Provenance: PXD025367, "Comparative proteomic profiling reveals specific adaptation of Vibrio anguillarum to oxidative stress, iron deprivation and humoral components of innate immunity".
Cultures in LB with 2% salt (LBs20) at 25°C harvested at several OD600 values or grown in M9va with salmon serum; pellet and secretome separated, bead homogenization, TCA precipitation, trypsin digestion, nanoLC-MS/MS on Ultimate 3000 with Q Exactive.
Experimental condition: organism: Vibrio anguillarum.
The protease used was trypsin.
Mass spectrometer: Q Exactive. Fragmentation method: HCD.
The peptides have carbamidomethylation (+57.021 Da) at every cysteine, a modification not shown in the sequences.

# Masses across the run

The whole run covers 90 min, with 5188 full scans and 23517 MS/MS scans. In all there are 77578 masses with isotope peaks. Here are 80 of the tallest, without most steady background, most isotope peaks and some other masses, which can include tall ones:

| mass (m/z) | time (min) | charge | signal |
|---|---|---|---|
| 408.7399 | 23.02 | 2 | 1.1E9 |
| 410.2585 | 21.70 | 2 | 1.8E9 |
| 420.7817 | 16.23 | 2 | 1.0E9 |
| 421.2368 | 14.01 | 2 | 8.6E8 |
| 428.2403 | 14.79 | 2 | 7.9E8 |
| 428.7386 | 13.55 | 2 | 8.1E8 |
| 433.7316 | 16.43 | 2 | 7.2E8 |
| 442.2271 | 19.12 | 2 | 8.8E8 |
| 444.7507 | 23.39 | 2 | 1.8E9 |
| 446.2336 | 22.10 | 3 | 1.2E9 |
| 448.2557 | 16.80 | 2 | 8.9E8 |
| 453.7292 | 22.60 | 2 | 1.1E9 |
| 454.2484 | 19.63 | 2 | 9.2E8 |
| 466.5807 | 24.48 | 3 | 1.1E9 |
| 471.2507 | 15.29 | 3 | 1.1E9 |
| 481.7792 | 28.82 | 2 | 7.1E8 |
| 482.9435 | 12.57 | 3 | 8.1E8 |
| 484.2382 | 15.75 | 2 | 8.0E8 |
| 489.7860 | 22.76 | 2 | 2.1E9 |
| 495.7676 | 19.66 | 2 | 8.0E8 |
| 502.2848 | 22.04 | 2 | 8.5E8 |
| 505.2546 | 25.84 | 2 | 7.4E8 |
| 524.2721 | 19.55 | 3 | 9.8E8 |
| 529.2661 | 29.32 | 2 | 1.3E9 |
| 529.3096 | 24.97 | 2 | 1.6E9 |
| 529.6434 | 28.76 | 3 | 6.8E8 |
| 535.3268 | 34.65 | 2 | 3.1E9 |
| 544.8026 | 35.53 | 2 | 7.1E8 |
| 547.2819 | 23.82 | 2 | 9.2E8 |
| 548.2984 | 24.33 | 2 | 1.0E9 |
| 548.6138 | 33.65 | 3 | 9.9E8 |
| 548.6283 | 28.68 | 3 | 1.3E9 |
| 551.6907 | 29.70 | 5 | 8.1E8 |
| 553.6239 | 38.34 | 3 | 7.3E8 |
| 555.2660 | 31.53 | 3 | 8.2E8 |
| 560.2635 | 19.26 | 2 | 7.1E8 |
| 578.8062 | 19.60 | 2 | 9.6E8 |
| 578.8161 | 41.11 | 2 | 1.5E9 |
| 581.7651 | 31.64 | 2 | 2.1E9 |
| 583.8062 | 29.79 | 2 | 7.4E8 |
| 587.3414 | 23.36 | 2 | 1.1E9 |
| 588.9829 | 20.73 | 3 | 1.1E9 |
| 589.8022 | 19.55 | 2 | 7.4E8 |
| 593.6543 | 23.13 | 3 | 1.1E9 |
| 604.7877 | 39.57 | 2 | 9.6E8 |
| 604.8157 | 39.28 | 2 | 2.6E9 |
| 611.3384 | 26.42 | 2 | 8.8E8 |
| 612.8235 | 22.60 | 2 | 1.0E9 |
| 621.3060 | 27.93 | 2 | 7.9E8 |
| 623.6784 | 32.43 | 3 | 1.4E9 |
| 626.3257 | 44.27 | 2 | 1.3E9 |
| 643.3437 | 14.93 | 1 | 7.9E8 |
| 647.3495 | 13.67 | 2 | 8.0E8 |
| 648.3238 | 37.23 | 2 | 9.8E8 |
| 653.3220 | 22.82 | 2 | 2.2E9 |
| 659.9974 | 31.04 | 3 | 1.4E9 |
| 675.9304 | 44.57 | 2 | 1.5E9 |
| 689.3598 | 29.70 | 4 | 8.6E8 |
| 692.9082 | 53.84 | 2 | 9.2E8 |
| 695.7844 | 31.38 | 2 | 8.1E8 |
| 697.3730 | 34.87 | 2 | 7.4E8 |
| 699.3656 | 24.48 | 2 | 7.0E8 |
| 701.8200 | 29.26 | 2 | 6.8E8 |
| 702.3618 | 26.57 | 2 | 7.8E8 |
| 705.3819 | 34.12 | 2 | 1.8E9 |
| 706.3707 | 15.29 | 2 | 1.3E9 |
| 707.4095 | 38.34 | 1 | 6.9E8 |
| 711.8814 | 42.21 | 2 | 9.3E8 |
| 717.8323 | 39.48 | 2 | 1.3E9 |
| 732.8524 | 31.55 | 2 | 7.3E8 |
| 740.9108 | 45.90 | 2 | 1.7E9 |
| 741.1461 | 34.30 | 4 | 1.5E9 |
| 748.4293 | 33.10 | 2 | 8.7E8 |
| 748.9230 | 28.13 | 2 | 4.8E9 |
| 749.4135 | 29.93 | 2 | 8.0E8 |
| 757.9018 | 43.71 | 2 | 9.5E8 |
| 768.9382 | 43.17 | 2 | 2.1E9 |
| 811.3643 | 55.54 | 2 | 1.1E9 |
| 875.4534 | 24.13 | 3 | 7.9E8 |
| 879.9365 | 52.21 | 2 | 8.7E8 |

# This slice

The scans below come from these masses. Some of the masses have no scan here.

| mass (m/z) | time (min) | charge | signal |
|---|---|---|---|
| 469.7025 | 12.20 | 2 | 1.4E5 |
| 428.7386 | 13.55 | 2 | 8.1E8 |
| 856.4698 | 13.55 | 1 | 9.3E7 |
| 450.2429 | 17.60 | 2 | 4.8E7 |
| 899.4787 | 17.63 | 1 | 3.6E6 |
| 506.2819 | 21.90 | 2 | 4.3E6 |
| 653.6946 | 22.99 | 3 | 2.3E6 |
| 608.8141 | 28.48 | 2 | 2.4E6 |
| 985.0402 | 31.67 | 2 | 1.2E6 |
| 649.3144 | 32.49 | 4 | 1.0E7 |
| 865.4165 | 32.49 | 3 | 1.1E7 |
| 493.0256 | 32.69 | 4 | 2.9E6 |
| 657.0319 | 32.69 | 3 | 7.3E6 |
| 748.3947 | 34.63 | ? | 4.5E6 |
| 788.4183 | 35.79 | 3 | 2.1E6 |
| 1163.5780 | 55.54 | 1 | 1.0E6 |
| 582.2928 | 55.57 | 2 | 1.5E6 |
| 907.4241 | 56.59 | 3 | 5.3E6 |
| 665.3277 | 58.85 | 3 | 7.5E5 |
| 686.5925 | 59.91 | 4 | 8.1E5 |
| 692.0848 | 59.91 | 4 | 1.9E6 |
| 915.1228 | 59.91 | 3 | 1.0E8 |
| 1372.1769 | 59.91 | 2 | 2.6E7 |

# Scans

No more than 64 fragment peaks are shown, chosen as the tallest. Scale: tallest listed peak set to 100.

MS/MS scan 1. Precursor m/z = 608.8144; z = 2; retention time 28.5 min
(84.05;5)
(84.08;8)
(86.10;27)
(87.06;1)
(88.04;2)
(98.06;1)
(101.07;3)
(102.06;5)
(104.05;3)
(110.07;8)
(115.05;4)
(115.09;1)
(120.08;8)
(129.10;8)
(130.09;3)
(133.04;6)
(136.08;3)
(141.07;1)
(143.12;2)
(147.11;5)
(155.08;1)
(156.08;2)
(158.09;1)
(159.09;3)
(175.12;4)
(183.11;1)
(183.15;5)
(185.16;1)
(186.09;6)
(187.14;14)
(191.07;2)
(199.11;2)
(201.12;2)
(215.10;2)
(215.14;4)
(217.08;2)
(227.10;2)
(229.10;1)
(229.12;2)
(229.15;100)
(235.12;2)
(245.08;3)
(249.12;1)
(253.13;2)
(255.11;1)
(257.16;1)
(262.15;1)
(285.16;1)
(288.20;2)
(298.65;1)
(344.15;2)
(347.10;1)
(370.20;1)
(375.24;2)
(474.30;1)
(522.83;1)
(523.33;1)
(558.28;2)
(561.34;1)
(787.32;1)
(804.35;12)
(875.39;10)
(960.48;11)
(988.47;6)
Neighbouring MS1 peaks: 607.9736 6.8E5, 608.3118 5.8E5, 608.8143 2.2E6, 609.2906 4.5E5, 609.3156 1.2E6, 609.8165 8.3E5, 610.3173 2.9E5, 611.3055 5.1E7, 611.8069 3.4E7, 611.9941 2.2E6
Peptide: RICQMDAIPI (0.50)
Matched peaks: y2+ +PI at 229.15, b4+ at 558.28, b6+ +MD at 804.35, b7+ +A at 875.39, b8+ +I at 988.47, b6-NH3+ at 787.32, a8+ at 960.48, immonium Q-NH3 at 84.05, immonium L/I at 86.10, immonium D at 88.04, immonium Q at 101.07, immonium M at 104.05, immonium C(cam) at 133.04

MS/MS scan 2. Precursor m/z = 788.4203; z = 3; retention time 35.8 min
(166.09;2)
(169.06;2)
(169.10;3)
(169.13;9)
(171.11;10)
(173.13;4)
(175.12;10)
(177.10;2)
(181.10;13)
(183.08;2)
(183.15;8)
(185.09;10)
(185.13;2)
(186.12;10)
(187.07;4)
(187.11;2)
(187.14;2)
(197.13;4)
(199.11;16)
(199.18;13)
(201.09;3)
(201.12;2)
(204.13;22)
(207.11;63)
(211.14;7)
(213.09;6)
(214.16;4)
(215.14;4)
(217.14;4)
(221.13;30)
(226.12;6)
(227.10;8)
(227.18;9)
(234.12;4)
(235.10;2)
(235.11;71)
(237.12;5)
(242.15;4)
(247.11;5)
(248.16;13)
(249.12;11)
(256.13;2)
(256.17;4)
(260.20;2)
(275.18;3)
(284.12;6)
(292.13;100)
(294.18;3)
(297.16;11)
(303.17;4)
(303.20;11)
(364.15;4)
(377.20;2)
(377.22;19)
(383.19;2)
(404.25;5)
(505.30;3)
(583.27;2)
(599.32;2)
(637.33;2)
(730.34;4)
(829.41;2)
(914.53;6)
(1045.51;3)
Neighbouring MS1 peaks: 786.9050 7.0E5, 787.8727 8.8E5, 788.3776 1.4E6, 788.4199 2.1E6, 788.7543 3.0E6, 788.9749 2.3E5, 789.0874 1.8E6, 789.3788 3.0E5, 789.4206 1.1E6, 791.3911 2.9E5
Peptide: YAGLPTLGFTHYQPAQLTTVGK (0.90)
Matched peaks: y2+ +GK at 204.13, y3+ +V at 303.20, y4+ +T at 404.25, y5+ +T at 505.30, y9+ at 914.53, b2+ +YA at 235.11, b3+ +G at 292.13, y2-H2O+ at 186.12, y2-NH3+ at 187.11, a2+ at 207.11, int PA at 169.10, int GL at 171.11, int TV-CO at 173.13, int PT-H2O at 181.10, int LP-CO at 183.15, int TL-CO at 187.14, int TL-H2O at 197.13, int PT at 199.11, int TV at 201.12, int LP at 211.14, int QL-CO at 214.16, int TL at 215.14, int QP at 226.12, int QL at 242.15, int QPA at 297.16
Probable co-eluting peptide: TFDPEGVVFYGDTK (2+), giving y2+ at 248.16, b2+ at 249.12, b3+ at 364.15, y5+ at 583.27, y6+ at 730.34, y7+ at 829.41

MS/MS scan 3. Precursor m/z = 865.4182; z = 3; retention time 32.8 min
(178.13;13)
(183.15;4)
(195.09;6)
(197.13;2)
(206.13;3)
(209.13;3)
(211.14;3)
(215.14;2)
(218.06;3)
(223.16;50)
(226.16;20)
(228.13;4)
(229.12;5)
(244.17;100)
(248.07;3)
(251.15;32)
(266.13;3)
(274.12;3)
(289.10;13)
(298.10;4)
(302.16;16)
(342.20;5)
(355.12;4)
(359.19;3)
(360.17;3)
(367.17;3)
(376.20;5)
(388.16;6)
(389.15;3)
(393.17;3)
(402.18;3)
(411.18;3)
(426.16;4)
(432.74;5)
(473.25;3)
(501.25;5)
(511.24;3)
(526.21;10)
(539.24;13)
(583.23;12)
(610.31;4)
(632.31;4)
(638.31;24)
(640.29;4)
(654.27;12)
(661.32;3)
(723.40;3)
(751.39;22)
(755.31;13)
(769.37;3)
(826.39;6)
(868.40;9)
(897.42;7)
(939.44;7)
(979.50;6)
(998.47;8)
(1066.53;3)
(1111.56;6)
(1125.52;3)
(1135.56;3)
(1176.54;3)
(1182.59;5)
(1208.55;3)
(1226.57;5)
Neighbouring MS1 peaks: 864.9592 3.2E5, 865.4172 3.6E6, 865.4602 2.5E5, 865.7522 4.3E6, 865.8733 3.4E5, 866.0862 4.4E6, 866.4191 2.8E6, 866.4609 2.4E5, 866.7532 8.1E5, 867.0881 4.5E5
Peptide: HICGAVLIDSCWALTAGHCIDPK (0.99)
Matched peaks: y2+ +PK at 244.17, y3+ +D at 359.19, y5+ +CI at 632.31, y6+ +H at 769.37, y7+ +G at 826.39, y8+ +A at 897.42, y9+ +T at 998.47, y10+ +L at 1111.56, y11+ +A at 1182.59, b2+ +HI at 251.15, b3+ +C at 411.18, b5+ +GA at 539.24, b6+ +V at 638.31, b7+ +L at 751.39, b7++ at 376.20, b8++ +I at 432.74, b9+ +D at 979.50, b10+ +S at 1066.53, b11+ +C at 1226.57, y2-H2O+ at 226.16, b3-H2O+ at 393.17, b11-H2O+ at 1208.55, a2+ at 223.16, a5+ at 511.24, a6+ at 610.31, a7+ at 723.40, int GH at 195.09, int LT-H2O at 197.13, int LT at 215.14, int CG at 218.06, int GAV at 228.13, int ID at 229.12, int SC at 248.07, int AGH at 266.13, int IC at 274.12, int CGA at 289.10, int HC at 298.10, int LID at 342.20, int GHC at 355.12, int TAGH at 367.17, int CGAV at 388.16, int CID at 389.15, int ICGA at 402.18, int AGHC at 426.16, int HCID at 526.21

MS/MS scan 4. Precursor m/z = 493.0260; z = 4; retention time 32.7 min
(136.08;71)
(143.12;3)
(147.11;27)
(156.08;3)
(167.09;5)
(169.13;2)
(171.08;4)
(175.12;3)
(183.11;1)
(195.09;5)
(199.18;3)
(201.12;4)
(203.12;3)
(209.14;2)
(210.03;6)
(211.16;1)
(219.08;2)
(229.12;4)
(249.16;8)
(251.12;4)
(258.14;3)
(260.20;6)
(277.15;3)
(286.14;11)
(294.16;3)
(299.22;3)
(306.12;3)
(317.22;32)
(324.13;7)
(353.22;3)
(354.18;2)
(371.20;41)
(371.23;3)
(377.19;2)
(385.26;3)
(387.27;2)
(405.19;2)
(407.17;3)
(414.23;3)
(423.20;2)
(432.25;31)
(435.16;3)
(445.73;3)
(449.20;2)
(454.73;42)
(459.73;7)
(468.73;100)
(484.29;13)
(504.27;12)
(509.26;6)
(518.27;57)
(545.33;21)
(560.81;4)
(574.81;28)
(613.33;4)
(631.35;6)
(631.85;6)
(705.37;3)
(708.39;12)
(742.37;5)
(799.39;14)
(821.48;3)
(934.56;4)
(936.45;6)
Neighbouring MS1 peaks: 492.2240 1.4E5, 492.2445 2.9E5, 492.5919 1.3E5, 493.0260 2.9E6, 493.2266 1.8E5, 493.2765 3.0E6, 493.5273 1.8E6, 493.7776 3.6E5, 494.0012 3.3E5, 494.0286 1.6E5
Peptide: RVDLEEGHVIIYLDGLK (0.50) or RVDLEEGHVIIYIDGLK (0.50)
Mass alone cannot separate the I and L versions.
Matched peaks (top candidate): y1+ +K at 147.11, y2+ +L at 260.20, y3+ +G at 317.22, y4+ +D at 432.25, y5+ +L at 545.33, y6+ +Y at 708.39, y7+ +I at 821.48, y8+ +I at 934.56, b3+ +RVD at 371.20, b4+ +L at 484.29, b5+ +E at 613.33, b6+ +E at 742.37, b7+ +G at 799.39, b8+ +H at 936.45, b8++ at 468.73, b9++ +V at 518.27, b10++ +I at 574.81, b11++ +I at 631.35, y4-H2O+ at 414.23, b3-NH3+ at 354.18, b8-H2O++ at 459.73, b9-H2O++ at 509.26, int GH-CO at 167.09, int GH at 195.09, int DL-CO at 201.12, int DL at 229.12, int IY-CO at 249.16, int IY at 277.15, int LDG at 286.14, int GHV at 294.16, int EGH-H2O at 306.12, int EGH at 324.13, int EGHV at 423.20, int YLDG at 449.20, immonium Y at 136.08, b11++ iso1 at 631.85

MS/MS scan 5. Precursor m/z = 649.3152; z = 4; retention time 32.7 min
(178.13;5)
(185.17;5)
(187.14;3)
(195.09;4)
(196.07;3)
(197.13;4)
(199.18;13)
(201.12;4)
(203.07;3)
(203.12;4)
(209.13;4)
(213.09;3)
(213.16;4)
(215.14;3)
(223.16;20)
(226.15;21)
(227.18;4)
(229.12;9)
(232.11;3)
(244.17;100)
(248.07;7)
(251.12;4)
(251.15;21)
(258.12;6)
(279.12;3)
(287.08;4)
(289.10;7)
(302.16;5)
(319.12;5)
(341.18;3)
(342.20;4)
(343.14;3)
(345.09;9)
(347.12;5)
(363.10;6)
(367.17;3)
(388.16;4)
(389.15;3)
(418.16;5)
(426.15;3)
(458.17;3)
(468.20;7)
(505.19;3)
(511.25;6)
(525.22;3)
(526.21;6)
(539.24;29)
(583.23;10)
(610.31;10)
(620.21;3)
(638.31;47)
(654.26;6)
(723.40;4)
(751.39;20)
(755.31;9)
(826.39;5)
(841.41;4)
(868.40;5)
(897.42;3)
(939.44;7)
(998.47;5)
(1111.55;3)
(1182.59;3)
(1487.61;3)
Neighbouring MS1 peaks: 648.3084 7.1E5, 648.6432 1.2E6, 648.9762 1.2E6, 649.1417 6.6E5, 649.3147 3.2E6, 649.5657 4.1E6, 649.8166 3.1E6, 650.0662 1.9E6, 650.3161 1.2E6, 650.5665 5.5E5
The same neutral mass as scan 3, at another charge and at about the same time. The peaks in common include scan 3's b6+, b7+, y2+, y7+, y8+, y9+, y10+ and y11+.
Peptide: HICGAVLIDSCWALTAGHCIDPK (0.99)
Matched peaks: y2+ +PK at 244.17, y7+ at 826.39, y8+ +A at 897.42, y9+ +T at 998.47, y10+ +L at 1111.55, y11+ +A at 1182.59, b2+ +HI at 251.15, b4+ +CG at 468.20, b5+ +A at 539.24, b6+ +V at 638.31, b7+ +L at 751.39, y2-H2O+ at 226.15, y3-H2O+ at 341.18, a2+ at 223.16, a5+ at 511.25, a6+ at 610.31, a7+ at 723.40, int VL-CO at 185.17, int LT-CO at 187.14, int GH at 195.09, int LT-H2O at 197.13, int LI-CO at 199.18, int ID-CO at 201.12, int DS at 203.07, int DP at 213.09, int VL at 213.16, int LT at 215.14, int LI at 227.18, int ID at 229.12, int SC at 248.07, int WA at 258.12, int CGA at 289.10, int CW-CO at 319.12, int LID at 342.20, int DSC-H2O at 345.09, int CW at 347.12, int DSC at 363.10, int TAGH at 367.17, int CGAV at 388.16, int CID at 389.15, int CWA at 418.16, int AGHC at 426.15, int SCWA at 505.19, int HCID at 526.21

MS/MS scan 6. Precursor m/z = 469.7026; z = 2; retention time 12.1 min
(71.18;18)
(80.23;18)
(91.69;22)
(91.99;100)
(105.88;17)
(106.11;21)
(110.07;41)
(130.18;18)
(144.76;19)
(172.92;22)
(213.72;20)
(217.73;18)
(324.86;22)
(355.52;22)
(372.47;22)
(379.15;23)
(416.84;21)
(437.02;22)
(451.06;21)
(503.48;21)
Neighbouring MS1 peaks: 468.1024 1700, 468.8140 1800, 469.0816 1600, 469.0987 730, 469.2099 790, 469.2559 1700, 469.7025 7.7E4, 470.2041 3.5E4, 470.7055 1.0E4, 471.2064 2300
Peptide: ETTIDDTGS (0.60)
Matched peaks: y4+ at 379.15

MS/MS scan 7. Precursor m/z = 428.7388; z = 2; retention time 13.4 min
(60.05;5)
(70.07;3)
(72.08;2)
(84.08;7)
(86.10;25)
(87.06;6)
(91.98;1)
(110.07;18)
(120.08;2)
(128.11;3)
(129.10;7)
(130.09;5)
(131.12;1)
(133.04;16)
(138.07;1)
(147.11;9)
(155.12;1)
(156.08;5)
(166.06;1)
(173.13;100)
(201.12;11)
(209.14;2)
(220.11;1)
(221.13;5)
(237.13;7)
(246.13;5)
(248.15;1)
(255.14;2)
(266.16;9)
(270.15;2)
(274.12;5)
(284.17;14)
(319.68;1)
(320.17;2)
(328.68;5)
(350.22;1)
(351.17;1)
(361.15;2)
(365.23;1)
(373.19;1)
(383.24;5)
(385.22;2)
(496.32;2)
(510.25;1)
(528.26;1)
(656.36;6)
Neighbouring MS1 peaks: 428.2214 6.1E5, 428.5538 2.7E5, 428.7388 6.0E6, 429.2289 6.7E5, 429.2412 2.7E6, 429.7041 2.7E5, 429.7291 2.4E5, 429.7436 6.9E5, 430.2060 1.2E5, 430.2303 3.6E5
Peptide: SLCIVHK (0.99)
Matched peaks: y1+ +K at 147.11, y2+ +H at 284.17, y3+ +V at 383.24, y4+ +I at 496.32, y5+ +C at 656.36, y5++ at 328.68, y6++ +L at 385.22, b2+ +SL at 201.12, b3+ +C at 361.15, y1-H2O+ at 129.10, y1-NH3+ at 130.09, y2-H2O+ at 266.16, y3-H2O+ at 365.23, y5-NH3++ at 320.17, a1+ at 60.05, a2+ at 173.13, int VH-CO at 209.14, int VH at 237.13, int LC-CO at 246.13, int LC at 274.12, int IVH at 350.22, int CIV at 373.19, int CIVH at 510.25, immonium V at 72.08, immonium K-NH3 at 84.08, immonium L/I at 86.10, immonium H at 110.07, immonium C(cam) at 133.04

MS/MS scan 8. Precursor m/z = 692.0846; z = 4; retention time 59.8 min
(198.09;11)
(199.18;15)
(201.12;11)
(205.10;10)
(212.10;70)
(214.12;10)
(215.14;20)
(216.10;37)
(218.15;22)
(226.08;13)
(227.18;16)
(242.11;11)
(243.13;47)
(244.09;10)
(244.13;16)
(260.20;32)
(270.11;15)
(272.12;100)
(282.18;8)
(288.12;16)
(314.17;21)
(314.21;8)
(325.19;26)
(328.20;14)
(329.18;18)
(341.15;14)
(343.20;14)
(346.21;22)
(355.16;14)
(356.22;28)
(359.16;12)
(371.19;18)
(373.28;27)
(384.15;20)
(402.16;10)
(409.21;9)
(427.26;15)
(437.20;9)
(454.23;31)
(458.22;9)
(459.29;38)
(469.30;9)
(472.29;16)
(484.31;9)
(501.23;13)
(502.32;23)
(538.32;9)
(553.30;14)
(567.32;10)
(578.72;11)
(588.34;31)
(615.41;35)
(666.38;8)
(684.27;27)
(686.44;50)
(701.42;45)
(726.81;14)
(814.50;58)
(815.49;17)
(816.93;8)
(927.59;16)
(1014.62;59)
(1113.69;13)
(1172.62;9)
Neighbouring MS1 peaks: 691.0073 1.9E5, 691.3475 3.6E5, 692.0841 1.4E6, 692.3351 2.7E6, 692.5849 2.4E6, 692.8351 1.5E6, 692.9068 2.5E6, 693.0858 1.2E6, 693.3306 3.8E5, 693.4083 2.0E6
Peptide: DATNVGDEGGFAPNILENNEALELLK, carrying a sodium ion in place of a proton (+21.982 Da) at an undetermined site (0.40)
Matched peaks: y2+ +LK at 260.20, y3+ +L at 373.28, y4+ +E at 502.32, y5+ +L at 615.41, y6+ +A at 686.44, y7+ +E at 815.49, y10+ +ENN at 1172.62, b3+ +DAT at 288.12, b4+ +N at 402.16, b5+ +V at 501.23, y4-H2O+ at 484.31, b3-H2O+ at 270.11, b4-H2O+ at 384.15, int EGG-H2O at 226.08, int EGG at 244.09, int EAL at 314.17, int PNI at 325.19, int ILE at 356.22, int ALEL at 427.26, int LELL at 469.30, int PNILE at 567.32

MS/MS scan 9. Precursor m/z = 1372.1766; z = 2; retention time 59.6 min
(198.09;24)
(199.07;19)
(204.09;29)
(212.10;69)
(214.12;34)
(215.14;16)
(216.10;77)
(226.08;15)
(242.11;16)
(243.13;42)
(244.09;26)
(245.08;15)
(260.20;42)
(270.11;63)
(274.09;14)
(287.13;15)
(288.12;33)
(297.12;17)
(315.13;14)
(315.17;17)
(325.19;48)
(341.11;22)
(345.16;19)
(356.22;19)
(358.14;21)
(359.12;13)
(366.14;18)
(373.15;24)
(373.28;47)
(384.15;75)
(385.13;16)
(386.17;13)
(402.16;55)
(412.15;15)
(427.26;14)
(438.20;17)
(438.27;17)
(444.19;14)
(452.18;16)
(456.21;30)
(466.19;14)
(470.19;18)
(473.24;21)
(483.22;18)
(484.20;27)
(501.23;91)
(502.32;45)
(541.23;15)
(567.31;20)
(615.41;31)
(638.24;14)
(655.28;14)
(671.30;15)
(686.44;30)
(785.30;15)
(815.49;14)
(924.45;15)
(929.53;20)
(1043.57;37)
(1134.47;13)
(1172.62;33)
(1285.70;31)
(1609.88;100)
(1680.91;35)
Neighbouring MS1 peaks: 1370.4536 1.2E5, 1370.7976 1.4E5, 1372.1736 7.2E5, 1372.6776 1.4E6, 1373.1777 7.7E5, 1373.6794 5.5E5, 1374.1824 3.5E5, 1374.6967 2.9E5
Peptide: DATNVGDEGGFAPNILENNEALELLK (0.99)
Matched peaks: y2+ +LK at 260.20, y3+ +L at 373.28, y4+ +E at 502.32, y5+ +L at 615.41, y6+ +A at 686.44, y7+ +E at 815.49, y8+ +N at 929.53, y9+ +N at 1043.57, y10+ +E at 1172.62, y11+ +L at 1285.70, y14+ +PNI at 1609.88, y15+ +A at 1680.91, b3+ +DAT at 288.12, b4+ +N at 402.16, b5+ +V at 501.23, b12+ at 1134.47, b3-H2O+ at 270.11, b4-H2O+ at 384.15, b4-NH3+ at 385.13, b5-H2O+ at 483.22, b5-NH3+ at 484.20, b6-NH3+ at 541.23, b8-NH3+ at 785.30, a5+ at 473.24, int TN-H2O at 198.09, int PN at 212.10, int NV at 214.12, int LE-CO at 215.14, int TN at 216.10, int EN-H2O at 226.08, int LE at 243.13, int EN at 244.09, int DE at 245.08, int ATN at 287.13, int NEA-H2O at 297.12, int NEA at 315.13, int TNV at 315.17, int PNI at 325.19, int ILE at 356.22, int ENN at 358.14, int GDEG at 359.12, int NVGD at 386.17, int ALEL at 427.26, int PNIL at 438.27, int PNILE at 567.31

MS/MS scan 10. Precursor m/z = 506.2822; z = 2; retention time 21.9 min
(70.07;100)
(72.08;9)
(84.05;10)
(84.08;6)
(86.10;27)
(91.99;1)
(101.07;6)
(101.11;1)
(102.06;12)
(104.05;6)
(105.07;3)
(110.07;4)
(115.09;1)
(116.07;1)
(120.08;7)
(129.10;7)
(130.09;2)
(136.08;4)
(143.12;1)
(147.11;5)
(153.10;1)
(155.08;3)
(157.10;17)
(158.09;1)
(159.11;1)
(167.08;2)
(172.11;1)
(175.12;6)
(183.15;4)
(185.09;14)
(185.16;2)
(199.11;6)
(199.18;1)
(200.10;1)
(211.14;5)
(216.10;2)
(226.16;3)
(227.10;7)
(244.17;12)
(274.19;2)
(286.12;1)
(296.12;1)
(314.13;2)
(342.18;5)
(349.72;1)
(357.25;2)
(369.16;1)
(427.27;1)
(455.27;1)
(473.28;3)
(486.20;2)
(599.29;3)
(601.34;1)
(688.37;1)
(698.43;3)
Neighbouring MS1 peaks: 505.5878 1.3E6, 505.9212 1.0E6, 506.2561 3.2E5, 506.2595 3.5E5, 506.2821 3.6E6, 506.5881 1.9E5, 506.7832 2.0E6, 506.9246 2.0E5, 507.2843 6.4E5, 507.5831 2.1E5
Peptide: SPEPIMLPK (0.98)
Matched peaks: y1+ +K at 147.11, y2+ +P at 244.17, y3+ +L at 357.25, y6+ +PIM at 698.43, y6++ at 349.72, b2+ +SP at 185.09, b3+ +E at 314.13, y1-H2O+ at 129.10, y1-NH3+ at 130.09, y2-H2O+ at 226.16, b2-H2O+ at 167.08, b3-H2O+ at 296.12, a2+ at 157.10, int PI-CO at 183.15, int PE-CO at 199.11, int PI at 211.14, int PE at 227.10, int PIM at 342.18, int PIML at 455.27, immonium P at 70.07, immonium E-H2O at 84.05, immonium K-NH3 at 84.08, immonium L/I at 86.10, immonium K at 101.11, immonium E at 102.06, immonium M at 104.05

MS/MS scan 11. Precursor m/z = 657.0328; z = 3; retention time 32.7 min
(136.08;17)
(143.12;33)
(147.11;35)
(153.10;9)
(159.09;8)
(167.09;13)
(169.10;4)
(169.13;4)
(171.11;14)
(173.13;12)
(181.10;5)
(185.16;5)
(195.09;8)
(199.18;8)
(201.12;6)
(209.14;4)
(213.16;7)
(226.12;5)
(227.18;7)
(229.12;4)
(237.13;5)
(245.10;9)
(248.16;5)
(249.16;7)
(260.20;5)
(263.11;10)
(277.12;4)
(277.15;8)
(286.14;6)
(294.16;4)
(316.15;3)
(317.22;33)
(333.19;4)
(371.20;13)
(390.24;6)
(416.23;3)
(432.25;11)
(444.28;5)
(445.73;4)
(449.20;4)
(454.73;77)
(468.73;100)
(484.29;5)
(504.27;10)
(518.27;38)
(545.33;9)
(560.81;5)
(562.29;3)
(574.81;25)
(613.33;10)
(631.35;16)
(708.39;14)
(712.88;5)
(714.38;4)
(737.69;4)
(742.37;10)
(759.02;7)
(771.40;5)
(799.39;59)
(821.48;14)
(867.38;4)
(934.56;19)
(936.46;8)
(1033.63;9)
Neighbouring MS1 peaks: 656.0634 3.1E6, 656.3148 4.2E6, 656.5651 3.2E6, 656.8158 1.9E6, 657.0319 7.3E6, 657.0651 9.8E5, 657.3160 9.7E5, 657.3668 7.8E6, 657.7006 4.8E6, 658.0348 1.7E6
Peptide: RVDLEEGHVIIYLDGLK (0.50) or RVDLEEGHVIIYIDGLK (0.50)
Mass alone cannot separate the I and L versions.
Matched peaks (top candidate): y1+ +K at 147.11, y2+ +L at 260.20, y3+ +G at 317.22, y4+ +D at 432.25, y5+ +L at 545.33, y6+ +Y at 708.39, y7+ +I at 821.48, y8+ +I at 934.56, y9+ +V at 1033.63, b3+ +RVD at 371.20, b4+ +L at 484.29, b5+ +E at 613.33, b6+ +E at 742.37, b7+ +G at 799.39, b8+ +H at 936.46, b8++ at 468.73, b9++ +V at 518.27, b10++ +I at 574.81, b11++ +I at 631.35, b12++ +Y at 712.88, a6+ at 714.38, a7+ at 771.40, int GL-CO at 143.12, int GH-CO at 167.09, int GL at 171.11, int VI-CO at 185.16, int GH at 195.09, int II-CO at 199.18, int DL-CO at 201.12, int HV-CO at 209.14, int VI at 213.16, int II at 227.18, int DL at 229.12, int HV at 237.13, int IY-CO at 249.16, int IY at 277.15, int LDG at 286.14, int GHV at 294.16, int IIY at 390.24, int YLDG at 449.20, immonium Y at 136.08

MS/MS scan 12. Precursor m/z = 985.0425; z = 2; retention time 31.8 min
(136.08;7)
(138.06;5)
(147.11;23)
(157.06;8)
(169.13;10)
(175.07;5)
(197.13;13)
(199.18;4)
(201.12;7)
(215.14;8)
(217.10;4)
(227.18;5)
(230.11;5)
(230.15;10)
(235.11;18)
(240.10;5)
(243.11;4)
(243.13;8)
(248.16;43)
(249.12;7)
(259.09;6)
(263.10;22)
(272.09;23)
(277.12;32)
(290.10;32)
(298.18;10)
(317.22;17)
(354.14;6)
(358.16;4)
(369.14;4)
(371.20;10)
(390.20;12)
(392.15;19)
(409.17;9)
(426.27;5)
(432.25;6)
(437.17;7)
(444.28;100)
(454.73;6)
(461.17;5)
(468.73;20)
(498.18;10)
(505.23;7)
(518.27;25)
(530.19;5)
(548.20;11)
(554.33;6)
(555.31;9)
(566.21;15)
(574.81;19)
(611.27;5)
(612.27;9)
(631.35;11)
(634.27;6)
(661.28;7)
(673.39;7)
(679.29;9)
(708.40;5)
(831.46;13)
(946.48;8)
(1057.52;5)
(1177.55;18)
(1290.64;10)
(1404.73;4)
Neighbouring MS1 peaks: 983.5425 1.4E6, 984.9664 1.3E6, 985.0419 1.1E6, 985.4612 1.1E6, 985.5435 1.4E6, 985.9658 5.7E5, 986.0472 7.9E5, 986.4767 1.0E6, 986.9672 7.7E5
Peptide: RVDLEEGHVIIYLDGLK (0.50) or RVDLEEGHVIIYIDGLK (0.50)
Mass alone cannot separate the I and L versions.
Matched peaks (top candidate): y1+ +K at 147.11, y3+ +GL at 317.22, y4+ +D at 432.25, y6+ +YL at 708.40, b3+ +RVD at 371.20, b8++ at 468.73, b9++ +V at 518.27, b10++ +I at 574.81, b11++ +I at 631.35, immonium Y at 136.08

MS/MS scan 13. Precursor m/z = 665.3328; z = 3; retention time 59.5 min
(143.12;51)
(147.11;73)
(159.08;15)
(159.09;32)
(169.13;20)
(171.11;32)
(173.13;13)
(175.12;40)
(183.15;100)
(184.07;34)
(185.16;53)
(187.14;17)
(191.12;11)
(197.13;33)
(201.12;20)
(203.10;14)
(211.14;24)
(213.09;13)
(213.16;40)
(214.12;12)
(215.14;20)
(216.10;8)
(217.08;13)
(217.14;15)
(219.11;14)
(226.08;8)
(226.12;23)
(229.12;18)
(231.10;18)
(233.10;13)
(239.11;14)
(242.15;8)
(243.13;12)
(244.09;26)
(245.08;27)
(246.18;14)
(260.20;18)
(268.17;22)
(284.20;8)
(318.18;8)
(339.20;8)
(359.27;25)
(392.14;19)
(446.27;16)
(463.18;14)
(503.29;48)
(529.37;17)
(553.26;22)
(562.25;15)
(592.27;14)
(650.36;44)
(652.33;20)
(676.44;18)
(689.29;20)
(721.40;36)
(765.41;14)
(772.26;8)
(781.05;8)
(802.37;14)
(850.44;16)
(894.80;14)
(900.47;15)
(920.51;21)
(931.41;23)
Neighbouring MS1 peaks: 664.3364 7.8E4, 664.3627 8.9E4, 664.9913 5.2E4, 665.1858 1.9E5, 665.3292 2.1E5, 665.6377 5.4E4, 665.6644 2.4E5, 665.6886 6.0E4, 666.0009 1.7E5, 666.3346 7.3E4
Peptide: AGDADGDGMLGLDEFAVLVK as its M+1 isotope (0.60) or AGDADGDGMIGINEFAVLVK as its M+2 isotope (0.20) or AGDADGDGMIGIN[Deamidated]EFAVLVK as its M+1 isotope (0.05)
Matched peaks (top candidate): y1+ +K at 147.11, y2+ +V at 246.18, y3+ +L at 359.27, y5+ +AV at 529.37, y6+ +F at 676.44, y8+ +DE at 920.51, b3+ +AGD at 244.09, b3-H2O+ at 226.08, b9-H2O+ at 772.26, a3+ at 216.10

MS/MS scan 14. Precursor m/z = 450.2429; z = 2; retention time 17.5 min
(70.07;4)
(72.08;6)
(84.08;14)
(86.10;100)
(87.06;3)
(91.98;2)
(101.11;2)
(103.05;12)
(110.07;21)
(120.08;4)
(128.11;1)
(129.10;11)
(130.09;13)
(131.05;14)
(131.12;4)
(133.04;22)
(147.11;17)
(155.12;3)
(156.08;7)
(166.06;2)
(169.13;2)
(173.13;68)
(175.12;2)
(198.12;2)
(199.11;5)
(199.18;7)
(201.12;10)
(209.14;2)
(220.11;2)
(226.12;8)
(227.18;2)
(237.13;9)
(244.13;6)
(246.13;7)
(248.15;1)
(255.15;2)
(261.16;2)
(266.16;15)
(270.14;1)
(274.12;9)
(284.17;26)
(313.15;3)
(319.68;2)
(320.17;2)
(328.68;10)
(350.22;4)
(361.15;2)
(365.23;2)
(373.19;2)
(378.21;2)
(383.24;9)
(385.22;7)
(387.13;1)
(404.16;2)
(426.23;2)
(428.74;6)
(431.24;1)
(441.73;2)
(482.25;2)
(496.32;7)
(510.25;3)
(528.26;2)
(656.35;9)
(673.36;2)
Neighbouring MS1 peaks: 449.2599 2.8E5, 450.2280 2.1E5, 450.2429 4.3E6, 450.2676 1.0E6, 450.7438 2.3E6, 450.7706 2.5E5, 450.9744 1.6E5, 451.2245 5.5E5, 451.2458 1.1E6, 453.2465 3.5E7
Against scan 7, this peptide measures about 43.01 Da heavier. Recurring here: scan 7's y1+, y2+, y3+, y4+, y5+, y5++ and y6++. Moved by the same mass: scan 7's b2+ to 244.13, b3+ to 404.16.
Peptide: [Carbamyl]-SLCIVHK (0.90)
Matched peaks: y1+ +K at 147.11, y2+ +H at 284.17, y3+ +V at 383.24, y4+ +I at 496.32, y5+ +C at 656.35, y5++ at 328.68, y6++ +L at 385.22, b1+ +[Carbamyl]-S at 131.05, b2+ +L at 244.13, b3+ +C at 404.16, y1-H2O+ at 129.10, y1-NH3+ at 130.09, y2-H2O+ at 266.16, y3-H2O+ at 365.23, y5-NH3++ at 320.17, b2-H2O+ at 226.12, a1+ at 103.05, p-NH3++ at 441.73, int VH-CO at 209.14, int VH at 237.13, int LC-CO at 246.13, int LC at 274.12, int IVH at 350.22, int CIV at 373.19, int CIVH at 510.25, immonium V at 72.08, immonium K-NH3 at 84.08, immonium L/I at 86.10, immonium K at 101.11, immonium H at 110.07, immonium C(cam) at 133.04

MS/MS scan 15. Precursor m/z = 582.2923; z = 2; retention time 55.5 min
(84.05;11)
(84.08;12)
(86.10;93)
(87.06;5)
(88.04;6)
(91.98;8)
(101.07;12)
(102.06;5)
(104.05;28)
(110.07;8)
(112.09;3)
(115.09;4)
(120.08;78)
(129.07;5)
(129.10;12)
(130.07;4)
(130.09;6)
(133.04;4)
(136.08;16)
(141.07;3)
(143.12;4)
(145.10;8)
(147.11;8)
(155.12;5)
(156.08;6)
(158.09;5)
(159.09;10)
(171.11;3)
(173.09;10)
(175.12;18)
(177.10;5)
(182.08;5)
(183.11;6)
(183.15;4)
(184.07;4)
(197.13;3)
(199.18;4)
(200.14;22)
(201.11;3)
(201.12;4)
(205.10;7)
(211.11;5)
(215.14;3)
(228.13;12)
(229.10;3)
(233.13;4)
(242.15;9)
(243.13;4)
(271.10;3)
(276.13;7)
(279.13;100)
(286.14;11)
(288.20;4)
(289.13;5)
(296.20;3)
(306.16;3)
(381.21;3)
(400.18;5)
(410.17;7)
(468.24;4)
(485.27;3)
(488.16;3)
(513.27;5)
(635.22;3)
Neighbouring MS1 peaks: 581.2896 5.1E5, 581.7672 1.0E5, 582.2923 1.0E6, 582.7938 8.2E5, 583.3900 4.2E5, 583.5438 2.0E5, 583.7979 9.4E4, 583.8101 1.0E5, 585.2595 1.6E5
Peptide: NLDGLLQMPY (0.99)
Matched peaks: y1+ +Y at 182.08, y2+ +P at 279.13, y3+ +M at 410.17, b2+ +NL at 228.13, b4+ +DG at 400.18, b5+ +L at 513.27, b2-NH3+ at 211.11, a1+ at 87.06, a2+ at 200.14, a5+ at 485.27, int GL-CO at 143.12, int GL at 171.11, int MP-CO at 201.11, int MP at 229.10, int LQ at 242.15, int LDG at 286.14, immonium Q-NH3 at 84.05, immonium L/I at 86.10, immonium D at 88.04, immonium Q at 101.07, immonium M at 104.05, immonium Y at 136.08

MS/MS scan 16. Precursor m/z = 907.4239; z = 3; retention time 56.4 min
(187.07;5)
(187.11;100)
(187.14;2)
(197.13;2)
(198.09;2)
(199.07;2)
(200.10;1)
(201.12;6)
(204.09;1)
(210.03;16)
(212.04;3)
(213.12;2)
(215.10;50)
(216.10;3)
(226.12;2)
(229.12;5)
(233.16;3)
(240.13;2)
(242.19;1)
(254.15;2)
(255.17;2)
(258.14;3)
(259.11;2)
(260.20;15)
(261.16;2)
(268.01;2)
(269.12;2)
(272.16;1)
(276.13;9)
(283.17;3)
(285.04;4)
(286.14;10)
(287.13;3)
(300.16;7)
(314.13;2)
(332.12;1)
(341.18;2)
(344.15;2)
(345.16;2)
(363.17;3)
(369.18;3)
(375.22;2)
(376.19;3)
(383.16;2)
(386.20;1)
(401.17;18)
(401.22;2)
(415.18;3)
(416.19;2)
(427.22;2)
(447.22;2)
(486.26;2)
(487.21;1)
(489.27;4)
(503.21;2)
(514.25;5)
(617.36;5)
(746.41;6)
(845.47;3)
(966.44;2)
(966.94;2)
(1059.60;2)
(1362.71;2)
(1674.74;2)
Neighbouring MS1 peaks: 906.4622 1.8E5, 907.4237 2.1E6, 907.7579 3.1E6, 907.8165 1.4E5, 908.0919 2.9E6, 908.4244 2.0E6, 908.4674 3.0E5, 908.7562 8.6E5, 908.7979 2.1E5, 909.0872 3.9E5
Peptide: no reliable match

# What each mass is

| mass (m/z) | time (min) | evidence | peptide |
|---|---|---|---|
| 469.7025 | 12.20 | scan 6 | ETTIDDTGS (uncertain) |
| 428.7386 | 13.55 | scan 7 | SLCIVHK |
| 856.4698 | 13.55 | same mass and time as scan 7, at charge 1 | SLCIVHK |
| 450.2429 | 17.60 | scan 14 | [Carbamyl]-SLCIVHK |
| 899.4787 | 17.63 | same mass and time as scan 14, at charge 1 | [Carbamyl]-SLCIVHK |
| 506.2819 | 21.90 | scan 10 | SPEPIMLPK |
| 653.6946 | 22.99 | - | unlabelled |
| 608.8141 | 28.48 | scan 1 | RICQMDAIPI (only a guess) |
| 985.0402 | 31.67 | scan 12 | RVDLEEGHVIIYLDGLK (I or L uncertain) |
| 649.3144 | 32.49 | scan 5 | HICGAVLIDSCWALTAGHCIDPK |
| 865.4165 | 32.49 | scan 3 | HICGAVLIDSCWALTAGHCIDPK |
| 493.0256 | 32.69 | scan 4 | RVDLEEGHVIIYLDGLK (I or L uncertain) |
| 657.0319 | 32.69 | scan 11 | RVDLEEGHVIIYLDGLK (I or L uncertain) |
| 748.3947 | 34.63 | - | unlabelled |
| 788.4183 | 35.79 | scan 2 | YAGLPTLGFTHYQPAQLTTVGK |
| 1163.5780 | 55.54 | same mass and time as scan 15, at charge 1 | NLDGLLQMPY |
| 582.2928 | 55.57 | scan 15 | NLDGLLQMPY |
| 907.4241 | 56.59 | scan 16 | unlabelled |
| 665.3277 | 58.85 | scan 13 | AGDADGDGMLGLDEFAVLVK as its M+1 isotope (uncertain) |
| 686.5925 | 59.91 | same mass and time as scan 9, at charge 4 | DATNVGDEGGFAPNILENNEALELLK |
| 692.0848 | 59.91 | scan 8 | DATNVGDEGGFAPNILENNEALELLK + a sodium ion in place of a proton (+21.982 Da) (site open) (only a guess) |
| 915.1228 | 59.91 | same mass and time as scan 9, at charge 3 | DATNVGDEGGFAPNILENNEALELLK |
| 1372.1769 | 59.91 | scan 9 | DATNVGDEGGFAPNILENNEALELLK |